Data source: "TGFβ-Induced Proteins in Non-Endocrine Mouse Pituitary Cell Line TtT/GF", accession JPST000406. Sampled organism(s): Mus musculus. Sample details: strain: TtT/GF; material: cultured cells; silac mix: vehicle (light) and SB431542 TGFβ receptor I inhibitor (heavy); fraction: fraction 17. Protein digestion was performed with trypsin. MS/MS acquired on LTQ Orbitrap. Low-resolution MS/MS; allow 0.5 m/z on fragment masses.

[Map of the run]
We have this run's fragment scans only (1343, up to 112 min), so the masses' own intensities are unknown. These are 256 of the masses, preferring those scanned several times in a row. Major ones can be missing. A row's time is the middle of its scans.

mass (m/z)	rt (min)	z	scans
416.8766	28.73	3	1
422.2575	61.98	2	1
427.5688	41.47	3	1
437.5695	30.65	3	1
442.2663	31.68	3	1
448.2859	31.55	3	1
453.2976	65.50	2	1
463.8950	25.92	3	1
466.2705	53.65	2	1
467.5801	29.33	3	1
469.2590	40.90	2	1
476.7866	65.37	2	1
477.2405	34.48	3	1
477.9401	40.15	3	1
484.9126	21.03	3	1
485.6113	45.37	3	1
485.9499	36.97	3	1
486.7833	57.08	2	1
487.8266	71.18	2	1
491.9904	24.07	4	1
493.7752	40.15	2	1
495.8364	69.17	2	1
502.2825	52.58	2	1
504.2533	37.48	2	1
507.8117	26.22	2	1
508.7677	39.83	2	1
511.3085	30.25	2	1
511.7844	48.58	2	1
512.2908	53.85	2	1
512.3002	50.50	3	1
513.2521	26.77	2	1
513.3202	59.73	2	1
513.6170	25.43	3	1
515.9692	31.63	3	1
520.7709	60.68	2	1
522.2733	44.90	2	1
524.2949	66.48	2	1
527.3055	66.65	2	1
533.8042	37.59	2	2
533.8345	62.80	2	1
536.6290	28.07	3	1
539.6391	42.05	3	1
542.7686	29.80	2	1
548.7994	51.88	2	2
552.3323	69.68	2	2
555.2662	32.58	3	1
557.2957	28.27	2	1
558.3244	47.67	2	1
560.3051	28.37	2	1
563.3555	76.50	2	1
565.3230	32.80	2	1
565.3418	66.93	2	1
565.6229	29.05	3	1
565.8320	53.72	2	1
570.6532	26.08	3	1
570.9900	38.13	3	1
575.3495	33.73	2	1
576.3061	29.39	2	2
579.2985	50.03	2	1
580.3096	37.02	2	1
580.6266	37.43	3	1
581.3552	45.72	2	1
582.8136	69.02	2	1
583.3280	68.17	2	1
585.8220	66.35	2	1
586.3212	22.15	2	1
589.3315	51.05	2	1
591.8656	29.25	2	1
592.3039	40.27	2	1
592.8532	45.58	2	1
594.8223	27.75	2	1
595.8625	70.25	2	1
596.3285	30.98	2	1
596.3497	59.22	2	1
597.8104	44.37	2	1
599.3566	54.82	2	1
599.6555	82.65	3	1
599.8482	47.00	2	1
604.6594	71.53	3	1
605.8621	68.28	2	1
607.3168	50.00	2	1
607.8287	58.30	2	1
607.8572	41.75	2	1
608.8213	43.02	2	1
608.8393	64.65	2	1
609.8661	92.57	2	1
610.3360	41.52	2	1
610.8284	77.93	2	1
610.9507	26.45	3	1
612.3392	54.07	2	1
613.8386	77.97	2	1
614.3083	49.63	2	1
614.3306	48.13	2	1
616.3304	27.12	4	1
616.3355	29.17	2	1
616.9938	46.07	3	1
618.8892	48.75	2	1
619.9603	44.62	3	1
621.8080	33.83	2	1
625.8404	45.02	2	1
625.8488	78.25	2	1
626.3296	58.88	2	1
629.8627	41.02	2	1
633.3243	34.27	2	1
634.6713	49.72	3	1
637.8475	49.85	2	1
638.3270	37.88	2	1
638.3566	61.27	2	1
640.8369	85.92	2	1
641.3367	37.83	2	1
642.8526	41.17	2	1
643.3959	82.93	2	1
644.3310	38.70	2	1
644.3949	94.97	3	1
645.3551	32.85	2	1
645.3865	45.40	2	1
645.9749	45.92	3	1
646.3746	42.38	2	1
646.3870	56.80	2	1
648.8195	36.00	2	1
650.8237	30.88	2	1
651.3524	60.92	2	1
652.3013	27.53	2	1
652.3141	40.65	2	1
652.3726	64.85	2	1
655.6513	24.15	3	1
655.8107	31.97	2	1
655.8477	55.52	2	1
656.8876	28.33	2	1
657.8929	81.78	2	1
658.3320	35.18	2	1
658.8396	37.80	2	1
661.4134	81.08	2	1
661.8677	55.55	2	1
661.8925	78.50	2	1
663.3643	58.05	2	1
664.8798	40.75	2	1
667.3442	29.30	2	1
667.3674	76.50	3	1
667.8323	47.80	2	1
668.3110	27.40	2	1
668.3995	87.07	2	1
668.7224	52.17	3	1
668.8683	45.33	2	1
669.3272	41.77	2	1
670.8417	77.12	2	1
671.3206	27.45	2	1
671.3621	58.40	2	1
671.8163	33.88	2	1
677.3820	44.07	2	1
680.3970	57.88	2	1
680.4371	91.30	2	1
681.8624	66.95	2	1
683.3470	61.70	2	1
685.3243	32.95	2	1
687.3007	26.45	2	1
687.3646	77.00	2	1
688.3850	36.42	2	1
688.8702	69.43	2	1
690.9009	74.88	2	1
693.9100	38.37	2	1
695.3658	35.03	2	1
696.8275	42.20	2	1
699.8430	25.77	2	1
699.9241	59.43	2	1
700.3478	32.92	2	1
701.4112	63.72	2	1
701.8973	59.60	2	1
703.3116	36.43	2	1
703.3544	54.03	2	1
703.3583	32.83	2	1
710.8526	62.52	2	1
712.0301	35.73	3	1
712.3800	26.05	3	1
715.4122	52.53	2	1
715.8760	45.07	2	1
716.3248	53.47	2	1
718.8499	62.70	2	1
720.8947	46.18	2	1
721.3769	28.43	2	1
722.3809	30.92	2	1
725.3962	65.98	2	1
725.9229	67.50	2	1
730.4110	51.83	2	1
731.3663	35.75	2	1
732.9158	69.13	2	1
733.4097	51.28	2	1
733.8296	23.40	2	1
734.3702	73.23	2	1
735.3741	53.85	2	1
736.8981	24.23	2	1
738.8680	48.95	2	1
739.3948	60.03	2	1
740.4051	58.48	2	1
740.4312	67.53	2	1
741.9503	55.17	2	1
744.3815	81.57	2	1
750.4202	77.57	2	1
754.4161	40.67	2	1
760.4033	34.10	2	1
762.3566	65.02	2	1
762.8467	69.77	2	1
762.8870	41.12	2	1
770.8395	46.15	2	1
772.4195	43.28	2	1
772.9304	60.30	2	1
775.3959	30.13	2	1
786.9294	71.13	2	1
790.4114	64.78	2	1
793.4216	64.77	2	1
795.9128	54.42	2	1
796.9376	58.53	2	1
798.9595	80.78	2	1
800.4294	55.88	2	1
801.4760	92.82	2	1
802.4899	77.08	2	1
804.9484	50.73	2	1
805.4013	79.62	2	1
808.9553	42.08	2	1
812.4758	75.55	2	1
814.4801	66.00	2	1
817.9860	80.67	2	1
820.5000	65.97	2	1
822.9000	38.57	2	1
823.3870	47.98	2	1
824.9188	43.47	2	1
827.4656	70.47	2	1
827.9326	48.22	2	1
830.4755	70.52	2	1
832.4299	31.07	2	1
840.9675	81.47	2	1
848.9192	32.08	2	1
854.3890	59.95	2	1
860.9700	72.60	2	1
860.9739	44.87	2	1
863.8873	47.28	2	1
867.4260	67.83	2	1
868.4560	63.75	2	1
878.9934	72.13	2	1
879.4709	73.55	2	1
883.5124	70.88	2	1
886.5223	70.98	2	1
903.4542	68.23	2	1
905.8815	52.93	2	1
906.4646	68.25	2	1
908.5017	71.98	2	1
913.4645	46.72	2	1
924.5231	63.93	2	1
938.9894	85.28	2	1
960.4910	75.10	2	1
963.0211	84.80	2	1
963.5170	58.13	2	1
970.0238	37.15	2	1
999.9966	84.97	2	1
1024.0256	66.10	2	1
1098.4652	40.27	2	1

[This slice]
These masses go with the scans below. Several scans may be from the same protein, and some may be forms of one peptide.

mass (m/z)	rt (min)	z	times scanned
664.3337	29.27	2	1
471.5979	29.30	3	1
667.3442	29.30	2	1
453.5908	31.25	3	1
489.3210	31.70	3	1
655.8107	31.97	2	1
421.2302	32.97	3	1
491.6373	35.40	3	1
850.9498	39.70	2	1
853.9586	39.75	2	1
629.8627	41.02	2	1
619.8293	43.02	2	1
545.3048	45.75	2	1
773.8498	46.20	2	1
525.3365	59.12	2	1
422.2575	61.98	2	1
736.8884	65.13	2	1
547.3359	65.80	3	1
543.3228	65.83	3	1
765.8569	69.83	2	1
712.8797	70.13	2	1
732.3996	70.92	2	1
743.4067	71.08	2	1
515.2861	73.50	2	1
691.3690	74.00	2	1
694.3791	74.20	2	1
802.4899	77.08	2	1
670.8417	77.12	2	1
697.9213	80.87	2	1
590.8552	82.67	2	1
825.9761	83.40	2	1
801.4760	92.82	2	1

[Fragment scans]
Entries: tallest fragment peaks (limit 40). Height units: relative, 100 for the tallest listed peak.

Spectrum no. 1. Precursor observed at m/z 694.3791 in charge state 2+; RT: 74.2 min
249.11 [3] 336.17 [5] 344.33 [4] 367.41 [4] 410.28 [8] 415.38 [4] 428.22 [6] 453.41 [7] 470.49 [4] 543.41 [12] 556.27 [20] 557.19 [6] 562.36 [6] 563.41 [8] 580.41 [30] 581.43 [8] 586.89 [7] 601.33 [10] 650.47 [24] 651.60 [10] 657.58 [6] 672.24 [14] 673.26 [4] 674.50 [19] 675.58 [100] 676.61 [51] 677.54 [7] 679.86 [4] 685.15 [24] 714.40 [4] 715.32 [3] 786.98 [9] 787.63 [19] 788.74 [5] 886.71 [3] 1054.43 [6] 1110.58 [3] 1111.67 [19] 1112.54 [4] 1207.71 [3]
Potential peptides: {"YLGPAVLMQAYR(+6)": 0.99}
Marked peaks: 249.11 = a(2), 344.33 = y(2), 415.38 = y(3), 543.41 = y(4), 556.27 = y(10)^2+, 601.33 = b(6), 674.50 = y(5), 685.15 = precursor-H2O^2+, 714.40 = b(7), 787.63 = y(6), 788.74 = y(6) isotope, 886.71 = y(7), 1111.67 = y(10), 1112.54 = y(10) isotope

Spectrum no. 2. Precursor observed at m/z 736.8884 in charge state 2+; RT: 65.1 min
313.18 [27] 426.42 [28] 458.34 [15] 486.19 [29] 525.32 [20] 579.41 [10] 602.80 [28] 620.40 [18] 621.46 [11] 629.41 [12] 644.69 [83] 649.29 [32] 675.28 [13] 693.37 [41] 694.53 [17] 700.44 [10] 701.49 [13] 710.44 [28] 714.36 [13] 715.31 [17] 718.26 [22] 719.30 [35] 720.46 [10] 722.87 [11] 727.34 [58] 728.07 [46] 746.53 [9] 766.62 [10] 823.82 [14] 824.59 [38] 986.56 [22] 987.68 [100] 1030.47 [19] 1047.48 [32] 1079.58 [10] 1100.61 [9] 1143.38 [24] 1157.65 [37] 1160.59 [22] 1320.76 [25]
Potential peptides: {"ALMGLYNGQVLC(cam)K(+6)": 0.99}
Marked peaks: 313.18 = y(2), 426.42 = y(3), 458.34 = a(5), 486.19 = b(5), 525.32 = y(4), 579.41 = y(10)^2+, 644.69 = y(11)^2+, 649.29 = b(6), 701.49 = y(12)^2+, 710.44 = y(6), 728.07 = precursor-H2O^2+, 824.59 = y(7), 987.68 = y(8), 1030.47 = b(10)-NH3, 1047.48 = b(10), 1100.61 = y(9), 1157.65 = y(10), 1160.59 = b(11), 1320.76 = b(12)

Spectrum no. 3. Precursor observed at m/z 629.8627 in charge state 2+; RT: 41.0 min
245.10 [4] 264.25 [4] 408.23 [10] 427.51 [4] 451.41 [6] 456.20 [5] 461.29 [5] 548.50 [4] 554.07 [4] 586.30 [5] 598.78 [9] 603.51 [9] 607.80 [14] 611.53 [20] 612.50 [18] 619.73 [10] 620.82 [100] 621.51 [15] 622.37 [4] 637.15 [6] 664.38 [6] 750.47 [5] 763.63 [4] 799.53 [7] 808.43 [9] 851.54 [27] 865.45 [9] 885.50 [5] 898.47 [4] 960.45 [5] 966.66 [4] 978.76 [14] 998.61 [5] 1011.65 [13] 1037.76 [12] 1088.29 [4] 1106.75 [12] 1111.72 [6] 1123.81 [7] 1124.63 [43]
Potential peptides: {"K(+6)SADTLWGIQK(+6)": 0.99}
Marked peaks: 264.25 = y(2)-NH3, 408.23 = b(4), 451.41 = y(4), 620.82 = precursor-H2O^2+, 750.47 = y(6), 808.43 = b(7), 851.54 = y(7), 865.45 = b(8), 960.45 = b(9)-H2O, 966.66 = y(8), 978.76 = b(9), 1037.76 = y(9), 1106.75 = b(10), 1124.63 = y(10)

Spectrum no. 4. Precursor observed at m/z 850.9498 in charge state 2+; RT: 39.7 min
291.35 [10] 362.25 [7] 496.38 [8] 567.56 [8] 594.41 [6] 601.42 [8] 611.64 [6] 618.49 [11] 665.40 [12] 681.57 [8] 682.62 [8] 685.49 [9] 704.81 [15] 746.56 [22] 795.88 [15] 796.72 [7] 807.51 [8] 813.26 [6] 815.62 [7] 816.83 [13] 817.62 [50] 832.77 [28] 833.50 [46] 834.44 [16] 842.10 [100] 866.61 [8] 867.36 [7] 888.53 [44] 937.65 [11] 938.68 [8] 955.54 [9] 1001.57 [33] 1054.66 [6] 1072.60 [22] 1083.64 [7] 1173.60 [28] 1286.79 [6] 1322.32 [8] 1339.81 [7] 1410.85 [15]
Potential peptides: {"QSAQLTALAAQQQASGK": 0.99}
Marked peaks: 291.35 = y(3), 362.25 = y(4), 601.42 = a(6) or y(6)-NH3, 611.64 = b(6)-H2O, 618.49 = y(6), 682.62 = b(7)-H2O, 746.56 = y(7), 817.62 = y(8), 842.10 = precursor-H2O^2+, 866.61 = b(9)-H2O, 867.36 = b(9)-NH3, 888.53 = y(9), 937.65 = b(10)-H2O, 955.54 = b(10), 1001.57 = y(10), 1054.66 = y(11)-H2O, 1072.60 = y(11), 1083.64 = b(11), 1173.60 = y(12), 1286.79 = y(13), 1339.81 = b(13), 1410.85 = b(14)

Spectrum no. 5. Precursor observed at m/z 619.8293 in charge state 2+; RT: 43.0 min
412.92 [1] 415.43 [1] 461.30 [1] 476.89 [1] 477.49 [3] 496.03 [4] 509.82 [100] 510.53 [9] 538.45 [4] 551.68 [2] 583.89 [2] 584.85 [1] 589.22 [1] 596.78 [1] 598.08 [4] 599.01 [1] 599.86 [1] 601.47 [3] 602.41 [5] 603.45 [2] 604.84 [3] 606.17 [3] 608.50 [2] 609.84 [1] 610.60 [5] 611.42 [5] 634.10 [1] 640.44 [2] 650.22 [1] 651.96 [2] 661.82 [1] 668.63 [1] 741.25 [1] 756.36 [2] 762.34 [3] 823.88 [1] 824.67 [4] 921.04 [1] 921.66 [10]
Potential peptides: {"YGPPPSYPNLK(+6)": 0.99}
Marked peaks: 477.49 = y(4), 509.82 = y(9)^2+, 538.45 = y(10)^2+, 762.34 = b(7), 824.67 = y(7), 921.66 = y(8)

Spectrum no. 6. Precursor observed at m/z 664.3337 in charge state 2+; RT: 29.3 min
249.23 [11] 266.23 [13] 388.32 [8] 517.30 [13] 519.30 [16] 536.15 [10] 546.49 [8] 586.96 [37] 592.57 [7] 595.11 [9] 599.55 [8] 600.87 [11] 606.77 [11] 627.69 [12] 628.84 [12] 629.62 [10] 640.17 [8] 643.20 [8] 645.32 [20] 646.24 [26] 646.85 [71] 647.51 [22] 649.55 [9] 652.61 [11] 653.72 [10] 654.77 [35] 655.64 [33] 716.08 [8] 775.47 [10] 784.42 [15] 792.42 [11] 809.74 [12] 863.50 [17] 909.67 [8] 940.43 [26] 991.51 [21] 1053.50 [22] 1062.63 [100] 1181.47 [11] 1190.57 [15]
Potential peptides: {"HQAQAC(cam)LMLQK": 0.99}
Marked peaks: 249.23 = b(2)-NH3, 266.23 = b(2), 388.32 = y(3), 519.30 = y(4), 536.15 = b(5), 775.47 = y(6)-NH3, 792.42 = y(6), 863.50 = y(7), 940.43 = b(8), 991.51 = y(8), 1053.50 = b(9), 1062.63 = y(9), 1181.47 = b(10), 1190.57 = y(10)

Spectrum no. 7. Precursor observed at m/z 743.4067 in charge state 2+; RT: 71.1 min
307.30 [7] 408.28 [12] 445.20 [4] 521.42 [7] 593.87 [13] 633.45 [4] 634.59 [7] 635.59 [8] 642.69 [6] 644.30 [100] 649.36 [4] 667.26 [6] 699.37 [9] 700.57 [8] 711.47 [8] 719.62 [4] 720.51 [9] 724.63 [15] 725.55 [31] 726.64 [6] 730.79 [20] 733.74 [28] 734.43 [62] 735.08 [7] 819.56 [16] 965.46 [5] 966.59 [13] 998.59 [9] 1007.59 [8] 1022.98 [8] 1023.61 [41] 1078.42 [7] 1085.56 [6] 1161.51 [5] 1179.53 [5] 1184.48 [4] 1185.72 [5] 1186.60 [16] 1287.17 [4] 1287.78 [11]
Potential peptides: {"VVTYGM(ox)ANLLTGPK(+6)": 0.99}
Marked peaks: 307.30 = y(3), 408.28 = y(4), 445.20 = b(4)-H2O, 521.42 = y(5), 593.87 = y(11)^2+, 634.59 = y(6), 644.30 = y(12)^2+, 649.36 = b(6)-H2O, 667.26 = b(6), 720.51 = b(7)-H2O, 734.43 = precursor-H2O^2+, 819.56 = y(8), 965.46 = b(9), 966.59 = y(9), 1023.61 = y(10), 1161.51 = b(11)-H2O, 1179.53 = b(11), 1186.60 = y(11), 1287.78 = y(12)

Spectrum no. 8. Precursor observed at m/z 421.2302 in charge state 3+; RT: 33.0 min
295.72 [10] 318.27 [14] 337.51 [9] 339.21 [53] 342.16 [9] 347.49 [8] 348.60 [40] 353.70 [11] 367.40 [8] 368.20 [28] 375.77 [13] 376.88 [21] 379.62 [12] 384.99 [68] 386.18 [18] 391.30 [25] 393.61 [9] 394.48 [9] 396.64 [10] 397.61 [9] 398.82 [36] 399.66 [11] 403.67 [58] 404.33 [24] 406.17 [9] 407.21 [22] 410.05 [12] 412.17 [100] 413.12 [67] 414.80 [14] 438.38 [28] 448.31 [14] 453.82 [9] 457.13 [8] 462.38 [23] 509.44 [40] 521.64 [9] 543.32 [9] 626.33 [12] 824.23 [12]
Potential peptides: none found

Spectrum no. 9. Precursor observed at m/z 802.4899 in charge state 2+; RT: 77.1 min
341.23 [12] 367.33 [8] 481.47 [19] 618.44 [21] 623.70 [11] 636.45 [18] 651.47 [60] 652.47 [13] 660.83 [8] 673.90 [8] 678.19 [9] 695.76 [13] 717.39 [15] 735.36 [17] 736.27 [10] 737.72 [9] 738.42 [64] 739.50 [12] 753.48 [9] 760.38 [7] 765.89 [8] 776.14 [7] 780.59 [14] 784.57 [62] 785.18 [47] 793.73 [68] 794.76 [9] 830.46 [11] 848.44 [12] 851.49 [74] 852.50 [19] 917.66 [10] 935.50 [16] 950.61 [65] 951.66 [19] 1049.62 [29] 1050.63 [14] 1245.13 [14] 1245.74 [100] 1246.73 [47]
Potential peptides: {"IGSTPVVVLSGLNTIK(+6)": 0.99}
Marked peaks: 341.23 = b(4)-H2O, 367.33 = y(3), 481.47 = y(4), 623.70 = y(12)^2+, 636.45 = b(7)-H2O, 651.47 = y(6), 652.47 = y(6) isotope, 673.90 = y(13)^2+, 717.39 = y(14)^2+, 735.36 = b(8)-H2O, 736.27 = b(8)-H2O isotope, 738.42 = y(7), 739.50 = y(7) isotope, 753.48 = b(8), 793.73 = precursor-H2O^2+, 848.44 = b(9)-H2O, 851.49 = y(8), 852.50 = y(8) isotope, 935.50 = b(10)-H2O, 950.61 = y(9), 951.66 = y(9) isotope, 1049.62 = y(10), 1050.63 = y(10) isotope, 1245.74 = y(12), 1246.73 = y(12) isotope

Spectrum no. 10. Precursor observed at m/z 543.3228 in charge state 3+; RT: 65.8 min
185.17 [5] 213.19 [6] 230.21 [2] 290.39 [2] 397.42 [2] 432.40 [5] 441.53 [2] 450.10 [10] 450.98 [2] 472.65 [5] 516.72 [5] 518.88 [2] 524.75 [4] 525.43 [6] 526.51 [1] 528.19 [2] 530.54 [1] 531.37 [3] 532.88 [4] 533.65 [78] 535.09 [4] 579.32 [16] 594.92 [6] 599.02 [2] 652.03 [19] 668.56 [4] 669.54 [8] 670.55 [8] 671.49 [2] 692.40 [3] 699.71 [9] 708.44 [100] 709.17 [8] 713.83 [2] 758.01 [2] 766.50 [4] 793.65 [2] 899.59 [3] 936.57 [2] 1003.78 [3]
Potential peptides: {"LVINGKPITIFQER": 0.99}
Marked peaks: 185.17 = a(2), 213.19 = b(2), 290.39 = y(4)^2+, 397.42 = y(6)^2+, 472.65 = y(12)^3+, 525.43 = b(10)^2+, 579.32 = y(4), 594.92 = y(10)^2+, 652.03 = y(11)^2+, 692.40 = y(5), 699.71 = y(12)-H2O^2+, 708.44 = y(12)^2+, 936.57 = b(9)

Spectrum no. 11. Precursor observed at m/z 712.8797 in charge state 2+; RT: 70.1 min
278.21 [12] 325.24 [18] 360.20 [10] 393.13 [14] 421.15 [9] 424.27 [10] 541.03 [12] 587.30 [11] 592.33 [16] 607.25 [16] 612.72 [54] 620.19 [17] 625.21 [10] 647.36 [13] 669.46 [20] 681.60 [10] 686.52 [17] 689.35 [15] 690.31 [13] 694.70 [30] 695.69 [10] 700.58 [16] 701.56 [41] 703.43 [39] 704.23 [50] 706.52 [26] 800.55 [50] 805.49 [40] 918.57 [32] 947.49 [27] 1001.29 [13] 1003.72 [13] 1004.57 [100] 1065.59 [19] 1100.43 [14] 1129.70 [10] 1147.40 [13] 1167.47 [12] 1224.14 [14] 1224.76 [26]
Potential peptides: {"MPMFIVNTNVPR(+6)": 0.99}
Marked peaks: 278.21 = y(2), 360.20 = b(3) or y(3)-NH3, 592.33 = y(5), 620.19 = b(5), 647.36 = y(11)^2+, 689.35 = y(6)-NH3, 704.23 = precursor-H2O^2+, 706.52 = y(6), 805.49 = y(7), 918.57 = y(8), 1065.59 = y(9)

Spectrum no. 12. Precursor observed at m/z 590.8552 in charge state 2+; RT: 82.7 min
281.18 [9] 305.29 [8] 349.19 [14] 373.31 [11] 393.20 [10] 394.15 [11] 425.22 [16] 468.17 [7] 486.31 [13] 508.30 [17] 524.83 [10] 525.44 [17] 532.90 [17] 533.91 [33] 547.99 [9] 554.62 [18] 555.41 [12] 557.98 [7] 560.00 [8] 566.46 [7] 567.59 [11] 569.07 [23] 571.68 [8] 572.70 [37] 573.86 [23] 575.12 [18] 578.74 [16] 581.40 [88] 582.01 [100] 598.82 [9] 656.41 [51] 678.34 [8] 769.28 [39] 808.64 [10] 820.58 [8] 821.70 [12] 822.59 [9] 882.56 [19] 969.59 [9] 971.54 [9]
Potential peptides: {"NPSLLGILYGK(+6)": 0.99}
Marked peaks: 281.18 = b(3)-H2O, 373.31 = y(3), 394.15 = b(4)-H2O, 468.17 = y(4)-H2O, 486.31 = y(4), 508.30 = b(5)-NH3, 525.44 = b(5), 533.91 = y(10)^2+, 582.01 = precursor-H2O^2+, 656.41 = y(6), 678.34 = b(7)-NH3, 769.28 = y(7), 808.64 = b(8), 882.56 = y(8), 969.59 = y(9), 971.54 = b(9)

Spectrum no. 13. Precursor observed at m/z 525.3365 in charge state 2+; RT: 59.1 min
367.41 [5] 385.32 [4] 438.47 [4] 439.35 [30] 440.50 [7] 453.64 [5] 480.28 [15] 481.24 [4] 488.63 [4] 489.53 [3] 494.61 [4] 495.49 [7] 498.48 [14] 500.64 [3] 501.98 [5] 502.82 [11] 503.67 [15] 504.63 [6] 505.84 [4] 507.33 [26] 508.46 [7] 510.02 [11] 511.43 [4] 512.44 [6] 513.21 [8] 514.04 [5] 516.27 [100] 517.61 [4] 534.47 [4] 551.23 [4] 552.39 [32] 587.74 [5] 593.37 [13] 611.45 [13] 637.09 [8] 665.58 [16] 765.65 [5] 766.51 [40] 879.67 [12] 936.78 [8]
Potential peptides: {"IGITILGTGAK(+6)": 0.99}
Marked peaks: 367.41 = b(4)-H2O, 385.32 = b(4), 439.35 = y(5), 480.28 = b(5)-H2O, 481.24 = b(5)-H2O isotope, 498.48 = b(5), 516.27 = precursor-H2O^2+, 534.47 = y(6)-H2O, 552.39 = y(6), 593.37 = b(6)-H2O, 611.45 = b(6), 665.58 = y(7), 766.51 = y(8), 879.67 = y(9), 936.78 = y(10)

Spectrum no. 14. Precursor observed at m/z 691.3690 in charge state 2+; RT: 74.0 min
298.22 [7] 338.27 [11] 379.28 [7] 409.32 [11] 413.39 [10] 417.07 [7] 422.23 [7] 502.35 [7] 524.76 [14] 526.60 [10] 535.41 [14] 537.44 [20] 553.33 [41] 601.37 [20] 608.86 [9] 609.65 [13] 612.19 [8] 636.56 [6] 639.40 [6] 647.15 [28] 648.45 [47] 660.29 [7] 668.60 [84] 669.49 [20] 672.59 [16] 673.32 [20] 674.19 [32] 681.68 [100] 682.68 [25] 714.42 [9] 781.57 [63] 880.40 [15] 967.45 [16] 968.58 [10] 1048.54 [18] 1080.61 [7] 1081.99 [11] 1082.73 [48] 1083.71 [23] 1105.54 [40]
Compared with scan 1, the neutral mass is about 6.02 Da lighter. Recurring here: scan 1's b(6) and b(7). Moved by the same mass: that scan's y(2) to 338.27, y(3) to 409.32, y(4) to 537.44, y(5) to 668.60, y(6) to 781.57.
Potential peptides: {"YLGPAVLMQAYR": 0.99}
Marked peaks: 338.27 = y(2), 409.32 = y(3), 413.39 = b(4)-H2O, 502.35 = b(5), 524.76 = y(9)^2+, 537.44 = y(4), 553.33 = y(10)^2+, 601.37 = b(6), 668.60 = y(5), 669.49 = y(5) isotope, 714.42 = b(7), 781.57 = y(6), 880.40 = y(7), 1048.54 = y(9), 1105.54 = y(10)

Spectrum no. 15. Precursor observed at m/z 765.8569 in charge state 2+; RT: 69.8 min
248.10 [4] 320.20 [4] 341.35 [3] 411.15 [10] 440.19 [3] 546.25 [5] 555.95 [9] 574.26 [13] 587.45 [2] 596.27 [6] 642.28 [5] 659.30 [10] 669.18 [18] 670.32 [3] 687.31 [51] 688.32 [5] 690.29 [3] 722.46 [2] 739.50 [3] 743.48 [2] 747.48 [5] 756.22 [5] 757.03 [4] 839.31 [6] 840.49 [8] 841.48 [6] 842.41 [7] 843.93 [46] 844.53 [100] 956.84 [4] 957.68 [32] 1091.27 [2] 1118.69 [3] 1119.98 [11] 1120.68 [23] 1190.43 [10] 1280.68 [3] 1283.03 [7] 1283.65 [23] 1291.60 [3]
Potential peptides: {"SC(cam)YYLPC(cam)FVTSK(+6)": 0.99}
Marked peaks: 248.10 = b(2), 341.35 = y(3), 411.15 = b(3), 440.19 = y(4), 546.25 = a(4), 574.26 = b(4), 587.45 = y(5), 642.28 = y(10)^2+, 659.30 = a(5), 669.18 = b(5)-H2O, 670.32 = b(5)-H2O isotope, 687.31 = b(5), 688.32 = b(5) isotope, 722.46 = y(11)^2+, 747.48 = y(6), 844.53 = y(7), 957.68 = y(8), 1120.68 = y(9), 1190.43 = b(9), 1283.65 = y(10), 1291.60 = b(10)

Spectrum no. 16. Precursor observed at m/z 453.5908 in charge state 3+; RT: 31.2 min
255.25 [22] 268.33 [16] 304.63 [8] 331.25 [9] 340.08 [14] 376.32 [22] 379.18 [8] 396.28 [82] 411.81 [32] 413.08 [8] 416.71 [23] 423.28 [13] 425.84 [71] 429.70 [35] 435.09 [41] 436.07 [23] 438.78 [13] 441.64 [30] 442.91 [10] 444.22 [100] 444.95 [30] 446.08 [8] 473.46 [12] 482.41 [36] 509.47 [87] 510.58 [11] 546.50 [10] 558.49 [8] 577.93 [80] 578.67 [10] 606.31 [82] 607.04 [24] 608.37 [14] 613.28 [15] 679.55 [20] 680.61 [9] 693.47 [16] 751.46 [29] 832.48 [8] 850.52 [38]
Potential peptides: {"FGSR(+6)PEAVIQSR(+6)": 0.99}
Marked peaks: 255.25 = y(4)^2+, 268.33 = y(2), 376.32 = b(7)^2+, 379.18 = y(3)-NH3, 396.28 = y(3), 425.84 = b(8)^2+, 473.46 = b(9)-H2O^2+, 482.41 = b(9)^2+, 509.47 = y(4), 510.58 = y(4) isotope, 546.50 = b(10)^2+, 577.93 = y(10)^2+, 606.31 = y(11)^2+, 608.37 = y(5), 679.55 = y(6), 680.61 = y(6) isotope, 751.46 = b(7), 832.48 = b(8)-H2O, 850.52 = b(8)

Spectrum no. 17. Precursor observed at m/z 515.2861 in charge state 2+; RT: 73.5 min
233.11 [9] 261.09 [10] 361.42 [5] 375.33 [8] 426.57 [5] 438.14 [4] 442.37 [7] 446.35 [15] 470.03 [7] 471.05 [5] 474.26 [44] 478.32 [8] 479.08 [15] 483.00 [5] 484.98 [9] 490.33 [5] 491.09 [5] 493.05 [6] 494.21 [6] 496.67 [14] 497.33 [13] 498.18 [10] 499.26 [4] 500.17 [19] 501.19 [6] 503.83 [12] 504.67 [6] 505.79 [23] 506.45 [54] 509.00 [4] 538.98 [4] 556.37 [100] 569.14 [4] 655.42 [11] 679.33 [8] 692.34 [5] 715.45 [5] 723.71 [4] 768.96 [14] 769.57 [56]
Potential peptides: {"FLNVPMFR(+6)": 0.45, "something unlisted": 0.55}
Marked peaks: 233.11 = a(2), 261.09 = b(2), 375.33 = b(3), 446.35 = a(4), 474.26 = b(4), 506.45 = precursor-H2O^2+, 556.37 = y(4), 655.42 = y(5), 769.57 = y(6)

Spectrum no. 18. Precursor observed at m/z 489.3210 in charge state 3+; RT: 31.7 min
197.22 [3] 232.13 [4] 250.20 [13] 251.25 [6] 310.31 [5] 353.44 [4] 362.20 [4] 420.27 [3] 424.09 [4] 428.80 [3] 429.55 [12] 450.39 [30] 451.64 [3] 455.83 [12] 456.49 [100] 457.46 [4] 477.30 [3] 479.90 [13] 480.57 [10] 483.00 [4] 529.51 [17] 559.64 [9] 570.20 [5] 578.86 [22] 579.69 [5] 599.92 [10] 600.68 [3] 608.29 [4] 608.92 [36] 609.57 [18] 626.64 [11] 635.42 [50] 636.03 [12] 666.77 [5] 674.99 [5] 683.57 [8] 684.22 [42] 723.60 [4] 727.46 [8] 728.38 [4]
Potential peptides: {"VPLVAEK(+6)PLK(+6)EPK(+6)": 0.99}
Marked peaks: 197.22 = b(2), 250.20 = y(2), 310.31 = b(3), 429.55 = y(7)^2+, 456.49 = y(12)^3+, 477.30 = b(9)^2+, 480.57 = b(5), 529.51 = y(9)^2+, 578.86 = y(10)^2+, 599.92 = b(11)-H2O^2+, 608.92 = b(11)^2+, 626.64 = y(5), 635.42 = y(11)^2+, 684.22 = y(12)^2+, 723.60 = y(6)

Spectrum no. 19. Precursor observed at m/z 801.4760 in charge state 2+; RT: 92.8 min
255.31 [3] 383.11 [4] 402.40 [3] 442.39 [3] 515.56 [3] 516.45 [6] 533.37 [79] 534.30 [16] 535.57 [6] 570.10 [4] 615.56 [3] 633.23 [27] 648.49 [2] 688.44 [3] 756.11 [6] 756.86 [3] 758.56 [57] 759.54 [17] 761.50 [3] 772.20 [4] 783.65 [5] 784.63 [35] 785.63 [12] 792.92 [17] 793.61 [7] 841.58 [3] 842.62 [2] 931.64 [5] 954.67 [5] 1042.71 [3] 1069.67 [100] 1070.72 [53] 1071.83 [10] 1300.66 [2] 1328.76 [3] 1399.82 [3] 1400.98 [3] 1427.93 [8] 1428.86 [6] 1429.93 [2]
Potential peptides: none found

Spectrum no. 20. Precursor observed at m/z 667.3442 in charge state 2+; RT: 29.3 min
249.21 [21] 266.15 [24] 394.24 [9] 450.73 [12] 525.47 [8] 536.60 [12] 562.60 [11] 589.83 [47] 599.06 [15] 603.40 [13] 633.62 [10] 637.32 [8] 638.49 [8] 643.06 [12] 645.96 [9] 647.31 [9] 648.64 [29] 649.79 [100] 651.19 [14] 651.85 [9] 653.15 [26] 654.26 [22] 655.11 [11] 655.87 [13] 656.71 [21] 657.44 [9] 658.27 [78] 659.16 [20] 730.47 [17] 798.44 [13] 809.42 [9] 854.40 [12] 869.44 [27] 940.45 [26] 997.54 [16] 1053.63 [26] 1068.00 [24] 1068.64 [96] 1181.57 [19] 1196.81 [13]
Relative to scan 6, the neutral mass is about 6.02 Da heavier. Recurring here: that scan's b(2), b(8), b(9) and b(10). Moved by the same mass: scan 6's y(3) to 394.24, y(4) to 525.47, y(6) to 798.44, y(7) to 869.44, y(8) to 997.54.
Potential peptides: {"HQAQAC(cam)LMLQK(+6)": 0.99}
Marked peaks: 249.21 = b(2)-NH3, 266.15 = b(2), 394.24 = y(3), 525.47 = y(4), 599.06 = y(10)^2+, 658.27 = precursor-H2O^2+, 798.44 = y(6), 809.42 = b(7), 869.44 = y(7), 940.45 = b(8), 997.54 = y(8), 1053.63 = b(9), 1068.64 = y(9), 1181.57 = b(10)

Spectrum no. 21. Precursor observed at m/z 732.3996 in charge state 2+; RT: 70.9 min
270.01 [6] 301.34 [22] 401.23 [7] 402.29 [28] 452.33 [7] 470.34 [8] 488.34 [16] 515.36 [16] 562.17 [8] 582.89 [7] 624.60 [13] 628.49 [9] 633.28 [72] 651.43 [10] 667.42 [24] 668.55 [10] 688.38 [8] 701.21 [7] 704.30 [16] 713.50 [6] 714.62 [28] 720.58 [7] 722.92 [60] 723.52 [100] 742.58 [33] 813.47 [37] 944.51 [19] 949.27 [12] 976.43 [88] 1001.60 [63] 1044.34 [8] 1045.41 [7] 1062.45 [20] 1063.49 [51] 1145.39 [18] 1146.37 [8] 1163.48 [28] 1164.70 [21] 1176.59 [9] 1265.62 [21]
Against scan 7, this peptide measures about 22.01 Da lighter. Shifted by that mass, divided by the ion's charge: scan 7's y(9) to 944.51, y(10) to 1001.60, y(11)^2+ to 582.89, y(12) to 1265.62.
Potential peptides: {"VVTYGMANLLTGPK": 0.99}
Marked peaks: 301.34 = y(3), 402.29 = y(4), 515.36 = y(5), 582.89 = y(11)^2+, 624.60 = y(12)-H2O^2+, 628.49 = y(6), 633.28 = b(6)-H2O or y(12)^2+, 651.43 = b(6), 704.30 = b(7)-H2O, 723.52 = precursor-H2O^2+, 742.58 = y(7), 813.47 = y(8), 944.51 = y(9), 1001.60 = y(10), 1062.45 = b(10), 1163.48 = b(11), 1265.62 = y(12)

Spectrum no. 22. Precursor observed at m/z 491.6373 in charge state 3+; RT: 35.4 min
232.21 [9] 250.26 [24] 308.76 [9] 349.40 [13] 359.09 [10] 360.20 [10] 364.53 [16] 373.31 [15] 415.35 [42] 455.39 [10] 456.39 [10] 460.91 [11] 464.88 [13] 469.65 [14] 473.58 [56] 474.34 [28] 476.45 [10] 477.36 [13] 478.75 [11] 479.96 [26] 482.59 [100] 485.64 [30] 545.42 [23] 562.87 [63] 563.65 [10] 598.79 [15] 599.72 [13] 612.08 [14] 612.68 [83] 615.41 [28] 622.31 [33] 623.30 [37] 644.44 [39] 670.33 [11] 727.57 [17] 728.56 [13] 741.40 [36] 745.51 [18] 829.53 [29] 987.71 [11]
Potential peptides: {"IR(+6)PTAVTLEHVPK(+6)": 0.99}
Marked peaks: 232.21 = y(2)-H2O, 250.26 = y(2), 349.40 = y(3), 373.31 = b(3) or b(7)^2+, 415.35 = y(7)^2+, 464.88 = y(8)^2+, 485.64 = precursor-H2O^3+, 545.42 = b(5), 562.87 = b(10)^2+, 612.68 = b(11)^2+, 615.41 = y(5), 644.44 = b(6), 745.51 = b(7), 829.53 = y(7), 987.71 = b(9)

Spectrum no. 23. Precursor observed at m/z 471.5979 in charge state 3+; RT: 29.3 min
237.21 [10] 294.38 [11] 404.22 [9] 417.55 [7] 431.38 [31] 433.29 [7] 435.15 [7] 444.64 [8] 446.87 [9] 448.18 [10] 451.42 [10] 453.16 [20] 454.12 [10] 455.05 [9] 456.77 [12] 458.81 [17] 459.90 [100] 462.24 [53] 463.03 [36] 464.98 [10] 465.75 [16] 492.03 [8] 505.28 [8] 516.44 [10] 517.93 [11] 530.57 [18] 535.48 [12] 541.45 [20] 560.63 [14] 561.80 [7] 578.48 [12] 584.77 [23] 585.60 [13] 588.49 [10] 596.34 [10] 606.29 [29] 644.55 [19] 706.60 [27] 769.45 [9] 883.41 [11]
Potential peptides: {"R(+6)GEVGTYNVHLR(+6)": 0.99}
Marked peaks: 294.38 = y(2), 404.22 = y(6)^2+, 431.38 = y(3), 433.29 = b(8)-H2O^2+, 448.18 = b(4), 465.75 = precursor-H2O^3+, 492.03 = b(9)^2+, 505.28 = b(5), 530.57 = y(4), 560.63 = b(10)^2+, 588.49 = y(10)-H2O^2+ or b(6)-H2O, 606.29 = b(6), 644.55 = y(5), 769.45 = b(7), 883.41 = b(8)

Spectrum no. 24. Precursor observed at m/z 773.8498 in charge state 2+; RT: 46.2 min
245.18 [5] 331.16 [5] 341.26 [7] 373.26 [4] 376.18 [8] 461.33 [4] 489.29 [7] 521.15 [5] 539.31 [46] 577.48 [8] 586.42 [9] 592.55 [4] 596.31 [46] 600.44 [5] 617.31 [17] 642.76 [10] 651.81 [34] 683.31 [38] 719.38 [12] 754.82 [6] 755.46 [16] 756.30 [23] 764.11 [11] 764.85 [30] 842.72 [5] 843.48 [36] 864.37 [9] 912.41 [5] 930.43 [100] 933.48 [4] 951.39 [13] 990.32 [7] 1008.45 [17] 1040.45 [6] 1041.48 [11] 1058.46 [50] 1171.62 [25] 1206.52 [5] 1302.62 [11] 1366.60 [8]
Potential peptides: {"LMMLQSC(cam)SGPTC(cam)R(+6)": 0.99}
Marked peaks: 245.18 = b(2), 341.26 = y(2), 376.18 = b(3), 461.33 = a(4), 489.29 = b(4), 539.31 = y(4), 577.48 = y(10)-H2O^2+, 586.42 = y(10)^2+, 596.31 = y(5), 600.44 = b(5)-NH3, 617.31 = b(5), 642.76 = y(11)-H2O^2+, 651.81 = y(11)^2+, 683.31 = y(6), 764.85 = precursor-H2O^2+, 843.48 = y(7), 864.37 = b(7), 912.41 = y(8)-H2O, 930.43 = y(8), 933.48 = b(8)-H2O, 951.39 = b(8), 990.32 = b(9)-H2O, 1008.45 = b(9), 1040.45 = y(9)-H2O, 1041.48 = y(9)-NH3, 1058.46 = y(9), 1171.62 = y(10), 1206.52 = b(11), 1302.62 = y(11), 1366.60 = b(12)

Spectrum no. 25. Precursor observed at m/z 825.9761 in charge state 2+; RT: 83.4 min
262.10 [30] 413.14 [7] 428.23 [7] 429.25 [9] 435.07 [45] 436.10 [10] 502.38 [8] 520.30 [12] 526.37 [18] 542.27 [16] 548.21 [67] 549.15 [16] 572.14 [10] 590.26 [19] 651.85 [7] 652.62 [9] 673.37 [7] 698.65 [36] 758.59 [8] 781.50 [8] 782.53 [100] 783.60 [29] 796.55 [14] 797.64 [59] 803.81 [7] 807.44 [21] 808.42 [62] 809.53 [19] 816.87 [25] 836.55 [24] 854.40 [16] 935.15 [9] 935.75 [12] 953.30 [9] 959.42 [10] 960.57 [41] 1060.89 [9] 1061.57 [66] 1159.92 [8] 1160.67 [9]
Potential peptides: {"LYTLVTYVPVTTFK(+6)": 0.90}
Marked peaks: 502.38 = y(4), 590.26 = b(5), 673.37 = b(6)-H2O, 698.65 = y(6), 797.64 = y(7), 816.87 = precursor-H2O^2+, 836.55 = b(7)-H2O, 854.40 = b(7), 953.30 = b(8), 960.57 = y(8), 1061.57 = y(9), 1160.67 = y(10)

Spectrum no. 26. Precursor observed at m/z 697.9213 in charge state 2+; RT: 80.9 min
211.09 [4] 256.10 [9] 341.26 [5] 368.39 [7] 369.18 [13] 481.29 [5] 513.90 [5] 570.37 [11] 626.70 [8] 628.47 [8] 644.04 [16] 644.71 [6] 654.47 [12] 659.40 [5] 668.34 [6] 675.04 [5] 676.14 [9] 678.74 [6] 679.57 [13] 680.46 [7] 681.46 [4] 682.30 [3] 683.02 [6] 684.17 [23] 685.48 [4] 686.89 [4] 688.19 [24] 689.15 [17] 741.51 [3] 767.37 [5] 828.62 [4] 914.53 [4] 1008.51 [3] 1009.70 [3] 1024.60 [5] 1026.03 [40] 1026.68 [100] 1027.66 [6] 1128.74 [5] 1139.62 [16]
Potential peptides: {"AAILPTSIFLTNK(+6)": 0.99}
Marked peaks: 256.10 = b(3), 341.26 = a(4), 368.39 = y(3), 369.18 = b(4), 481.29 = y(4), 513.90 = y(9)^2+, 570.37 = y(10)^2+, 628.47 = y(5), 654.47 = b(7), 741.51 = y(6), 767.37 = b(8), 828.62 = y(7), 914.53 = b(9), 1008.51 = y(9)-H2O, 1026.68 = y(9), 1128.74 = b(11), 1139.62 = y(10)

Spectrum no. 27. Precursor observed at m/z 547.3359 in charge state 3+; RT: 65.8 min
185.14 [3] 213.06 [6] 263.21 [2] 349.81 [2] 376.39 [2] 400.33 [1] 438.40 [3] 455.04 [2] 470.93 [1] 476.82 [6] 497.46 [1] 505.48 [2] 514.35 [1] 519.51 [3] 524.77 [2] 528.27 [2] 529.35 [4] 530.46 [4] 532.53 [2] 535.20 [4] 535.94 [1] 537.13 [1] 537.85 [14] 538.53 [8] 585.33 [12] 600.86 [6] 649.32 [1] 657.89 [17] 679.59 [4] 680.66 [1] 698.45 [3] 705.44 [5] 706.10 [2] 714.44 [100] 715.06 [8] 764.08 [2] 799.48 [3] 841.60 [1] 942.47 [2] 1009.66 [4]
Relative to scan 10, the neutral mass is about 12.04 Da heavier. Recurring here: scan 10's b(2). Moved by the same mass, divided by the ion's charge: scan 10's y(10)^2+ to 600.86, y(11)^2+ to 657.89, y(12)^2+ to 714.44.
Potential peptides: {"LVINGK(+6)PITIFQER(+6)": 0.99}
Marked peaks: 185.14 = a(2), 213.06 = b(2), 438.40 = y(3), 519.51 = b(10)-H2O^2+, 585.33 = y(4), 600.86 = y(10)^2+, 657.89 = y(11)^2+, 698.45 = y(5), 705.44 = y(12)-H2O^2+, 714.44 = y(12)^2+, 764.08 = y(13)^2+, 799.48 = y(6), 841.60 = b(8), 1009.66 = y(8)

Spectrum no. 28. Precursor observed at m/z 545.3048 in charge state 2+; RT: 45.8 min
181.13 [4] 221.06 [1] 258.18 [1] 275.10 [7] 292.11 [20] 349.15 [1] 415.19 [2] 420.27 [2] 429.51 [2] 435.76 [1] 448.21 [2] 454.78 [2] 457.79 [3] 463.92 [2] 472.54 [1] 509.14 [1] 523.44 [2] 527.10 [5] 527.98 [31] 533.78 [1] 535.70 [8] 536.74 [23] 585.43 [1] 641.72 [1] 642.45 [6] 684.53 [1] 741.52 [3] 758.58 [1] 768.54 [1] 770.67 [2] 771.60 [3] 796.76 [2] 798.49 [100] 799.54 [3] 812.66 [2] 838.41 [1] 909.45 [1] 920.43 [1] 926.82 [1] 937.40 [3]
Potential peptides: {"YQGVNLYVK(+6)": 0.99}
Marked peaks: 275.10 = b(2)-NH3, 292.11 = b(2), 415.19 = y(3), 448.21 = b(4), 463.92 = y(8)^2+, 527.98 = y(4), 642.45 = y(5), 741.52 = y(6), 798.49 = y(7), 799.54 = y(7) isotope, 937.40 = b(8)

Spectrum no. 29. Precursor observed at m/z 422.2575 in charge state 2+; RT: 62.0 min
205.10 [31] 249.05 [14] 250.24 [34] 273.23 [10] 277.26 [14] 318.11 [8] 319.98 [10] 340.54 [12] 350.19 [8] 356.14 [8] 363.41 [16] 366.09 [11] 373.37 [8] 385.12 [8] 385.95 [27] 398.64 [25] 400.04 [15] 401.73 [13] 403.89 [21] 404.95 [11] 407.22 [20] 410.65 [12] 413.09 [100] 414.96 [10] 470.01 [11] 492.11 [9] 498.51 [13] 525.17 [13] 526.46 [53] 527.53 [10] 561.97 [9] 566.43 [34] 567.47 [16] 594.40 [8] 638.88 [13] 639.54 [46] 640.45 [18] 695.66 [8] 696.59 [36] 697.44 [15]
Potential peptides: {"FGLYLPK(+6)": 0.99}
Marked peaks: 205.10 = b(2), 250.24 = y(2), 363.41 = y(3), 413.09 = precursor-H2O^2+, 526.46 = y(4), 527.53 = y(4) isotope, 594.40 = b(5), 639.54 = y(5), 640.45 = y(5) isotope, 696.59 = y(6), 697.44 = y(6) isotope

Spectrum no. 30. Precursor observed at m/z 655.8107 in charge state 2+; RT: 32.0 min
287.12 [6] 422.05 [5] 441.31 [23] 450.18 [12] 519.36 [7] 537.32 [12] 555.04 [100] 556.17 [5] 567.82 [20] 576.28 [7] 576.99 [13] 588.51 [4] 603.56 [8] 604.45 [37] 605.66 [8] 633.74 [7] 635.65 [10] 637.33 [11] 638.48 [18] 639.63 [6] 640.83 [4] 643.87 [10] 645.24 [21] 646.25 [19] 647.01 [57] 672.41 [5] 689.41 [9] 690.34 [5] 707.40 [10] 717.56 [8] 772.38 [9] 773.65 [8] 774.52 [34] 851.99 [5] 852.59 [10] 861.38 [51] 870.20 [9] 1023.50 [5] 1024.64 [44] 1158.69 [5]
Potential peptides: {"TGQYSGIYGC(cam)AK(+6)": 0.99}
Marked peaks: 287.12 = b(3), 441.31 = y(4), 450.18 = b(4), 519.36 = b(5)-H2O, 537.32 = b(5), 567.82 = y(10)-H2O^2+, 576.28 = b(6)-H2O, 576.99 = y(10)^2+, 604.45 = y(5), 647.01 = precursor-H2O^2+, 689.41 = b(7)-H2O, 707.40 = b(7), 717.56 = y(6), 774.52 = y(7), 852.59 = b(8)-H2O, 861.38 = y(8), 1024.64 = y(9), 1158.69 = b(11)

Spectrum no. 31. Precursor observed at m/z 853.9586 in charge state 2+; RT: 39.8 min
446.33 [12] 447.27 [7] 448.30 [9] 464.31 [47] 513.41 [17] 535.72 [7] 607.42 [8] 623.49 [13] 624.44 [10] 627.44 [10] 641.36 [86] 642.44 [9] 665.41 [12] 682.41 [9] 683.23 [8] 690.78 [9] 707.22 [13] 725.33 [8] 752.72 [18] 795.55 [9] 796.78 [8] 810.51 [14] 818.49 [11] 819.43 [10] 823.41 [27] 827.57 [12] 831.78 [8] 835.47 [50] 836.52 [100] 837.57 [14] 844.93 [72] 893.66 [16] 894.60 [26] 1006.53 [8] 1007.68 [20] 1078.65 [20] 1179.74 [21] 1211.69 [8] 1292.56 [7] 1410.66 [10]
Against scan 4, the neutral mass is about 6.02 Da heavier. Moved by the same mass: scan 4's y(6) to 624.44, y(8) to 823.41, y(9) to 894.60, y(10) to 1007.68, y(11) to 1078.65.
Potential peptides: {"QSAQLTALAAQQQASGK(+6)": 0.99}
Marked peaks: 607.42 = y(6)-NH3, 624.44 = y(6), 682.41 = b(7)-H2O, 795.55 = b(8)-H2O, 823.41 = y(8), 844.93 = precursor-H2O^2+, 894.60 = y(9), 1007.68 = y(10), 1078.65 = y(11), 1179.74 = y(12), 1211.69 = b(12)

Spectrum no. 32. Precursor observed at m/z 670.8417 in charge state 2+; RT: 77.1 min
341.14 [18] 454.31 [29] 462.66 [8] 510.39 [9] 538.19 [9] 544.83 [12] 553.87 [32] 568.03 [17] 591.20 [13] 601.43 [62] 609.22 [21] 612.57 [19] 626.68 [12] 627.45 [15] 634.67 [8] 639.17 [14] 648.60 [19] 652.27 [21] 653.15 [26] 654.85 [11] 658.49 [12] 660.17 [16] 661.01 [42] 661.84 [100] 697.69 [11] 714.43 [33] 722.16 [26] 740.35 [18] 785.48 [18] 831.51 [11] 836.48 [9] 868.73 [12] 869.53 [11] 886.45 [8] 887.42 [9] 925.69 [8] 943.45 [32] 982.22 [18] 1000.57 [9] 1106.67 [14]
Potential peptides: {"SFYGTALFLC(cam)R(+6)": 0.99}
Marked peaks: 341.14 = y(2), 454.31 = y(3), 538.19 = b(5)-H2O, 553.87 = y(9)^2+, 601.43 = y(4), 609.22 = b(6)-H2O, 627.45 = b(6) or y(10)^2+, 661.84 = precursor-H2O^2+, 714.43 = y(5), 740.35 = b(7), 785.48 = y(6), 886.45 = y(7), 887.42 = b(8), 925.69 = y(8)-H2O, 943.45 = y(8), 1000.57 = b(9), 1106.67 = y(9)

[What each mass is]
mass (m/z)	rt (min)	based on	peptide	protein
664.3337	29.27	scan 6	HQAQAC(cam)LMLQK	Mybbp1a
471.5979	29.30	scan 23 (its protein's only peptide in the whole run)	R(+6)GEVGTYNVHLR(+6)	Itgb4 (rests on one peptide)
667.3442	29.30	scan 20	HQAQAC(cam)LMLQK(+6)	Mybbp1a
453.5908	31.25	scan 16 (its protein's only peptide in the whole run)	FGSR(+6)PEAVIQSR(+6)	Lima1 (rests on one peptide)
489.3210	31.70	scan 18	VPLVAEK(+6)PLK(+6)EPK(+6)	Gars1
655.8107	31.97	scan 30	TGQYSGIYGC(cam)AK(+6)	Slc25a24
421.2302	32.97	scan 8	unknown	-
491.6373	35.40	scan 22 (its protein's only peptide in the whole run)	IR(+6)PTAVTLEHVPK(+6)	Sun2 (rests on one peptide)
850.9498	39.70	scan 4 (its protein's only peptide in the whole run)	QSAQLTALAAQQQASGK	Syap1 (rests on one peptide)
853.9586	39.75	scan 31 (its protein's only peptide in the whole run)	QSAQLTALAAQQQASGK(+6)	Syap1 (rests on one peptide)
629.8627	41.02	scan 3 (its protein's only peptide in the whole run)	K(+6)SADTLWGIQK(+6)	Ldha (rests on one peptide)
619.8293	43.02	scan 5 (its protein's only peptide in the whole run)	YGPPPSYPNLK(+6)	Sf3b2 (rests on one peptide)
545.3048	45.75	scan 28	YQGVNLYVK(+6)	Pabpc1 (or a close relative)
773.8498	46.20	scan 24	LMMLQSC(cam)SGPTC(cam)R(+6)	Gns
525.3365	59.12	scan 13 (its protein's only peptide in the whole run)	IGITILGTGAK(+6)	Aacs (rests on one peptide)
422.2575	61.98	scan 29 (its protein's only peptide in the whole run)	FGLYLPK(+6)	Slc25a12 (rests on one peptide)
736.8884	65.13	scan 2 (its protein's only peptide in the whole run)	ALMGLYNGQVLC(cam)K(+6)	Hadha (rests on one peptide)
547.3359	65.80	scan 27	LVINGK(+6)PITIFQER(+6)	Gapdh
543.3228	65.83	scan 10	LVINGKPITIFQER	Gapdh
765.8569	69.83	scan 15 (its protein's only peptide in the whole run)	SC(cam)YYLPC(cam)FVTSK(+6)	Timp3 (rests on one peptide)
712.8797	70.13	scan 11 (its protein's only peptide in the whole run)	MPMFIVNTNVPR(+6)	Mif (rests on one peptide)
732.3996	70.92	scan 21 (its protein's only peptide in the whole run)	VVTYGMANLLTGPK	Vat1 (rests on one peptide)
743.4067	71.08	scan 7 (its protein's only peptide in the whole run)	VVTYGM(ox)ANLLTGPK(+6)	Vat1 (rests on one peptide)
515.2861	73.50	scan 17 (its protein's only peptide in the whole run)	FLNVPMFR(+6) (only a guess)	Xpo1, if the peptide is right (rests on one peptide)
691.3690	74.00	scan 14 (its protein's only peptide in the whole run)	YLGPAVLMQAYR	Sdhb (rests on one peptide)
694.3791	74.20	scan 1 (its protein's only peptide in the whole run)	YLGPAVLMQAYR(+6)	Sdhb (rests on one peptide)
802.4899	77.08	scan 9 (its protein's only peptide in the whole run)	IGSTPVVVLSGLNTIK(+6)	Cyp1a2 (or a close relative) (rests on one peptide)
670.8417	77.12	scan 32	SFYGTALFLC(cam)R(+6)	Fasn
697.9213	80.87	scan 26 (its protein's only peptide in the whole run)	AAILPTSIFLTNK(+6)	Prmt5 (rests on one peptide)
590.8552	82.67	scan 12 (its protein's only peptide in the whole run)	NPSLLGILYGK(+6)	Agpat3 (rests on one peptide)
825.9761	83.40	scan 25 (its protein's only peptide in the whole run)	LYTLVTYVPVTTFK(+6)	Rpl31 (rests on one peptide)
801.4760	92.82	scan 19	unknown	-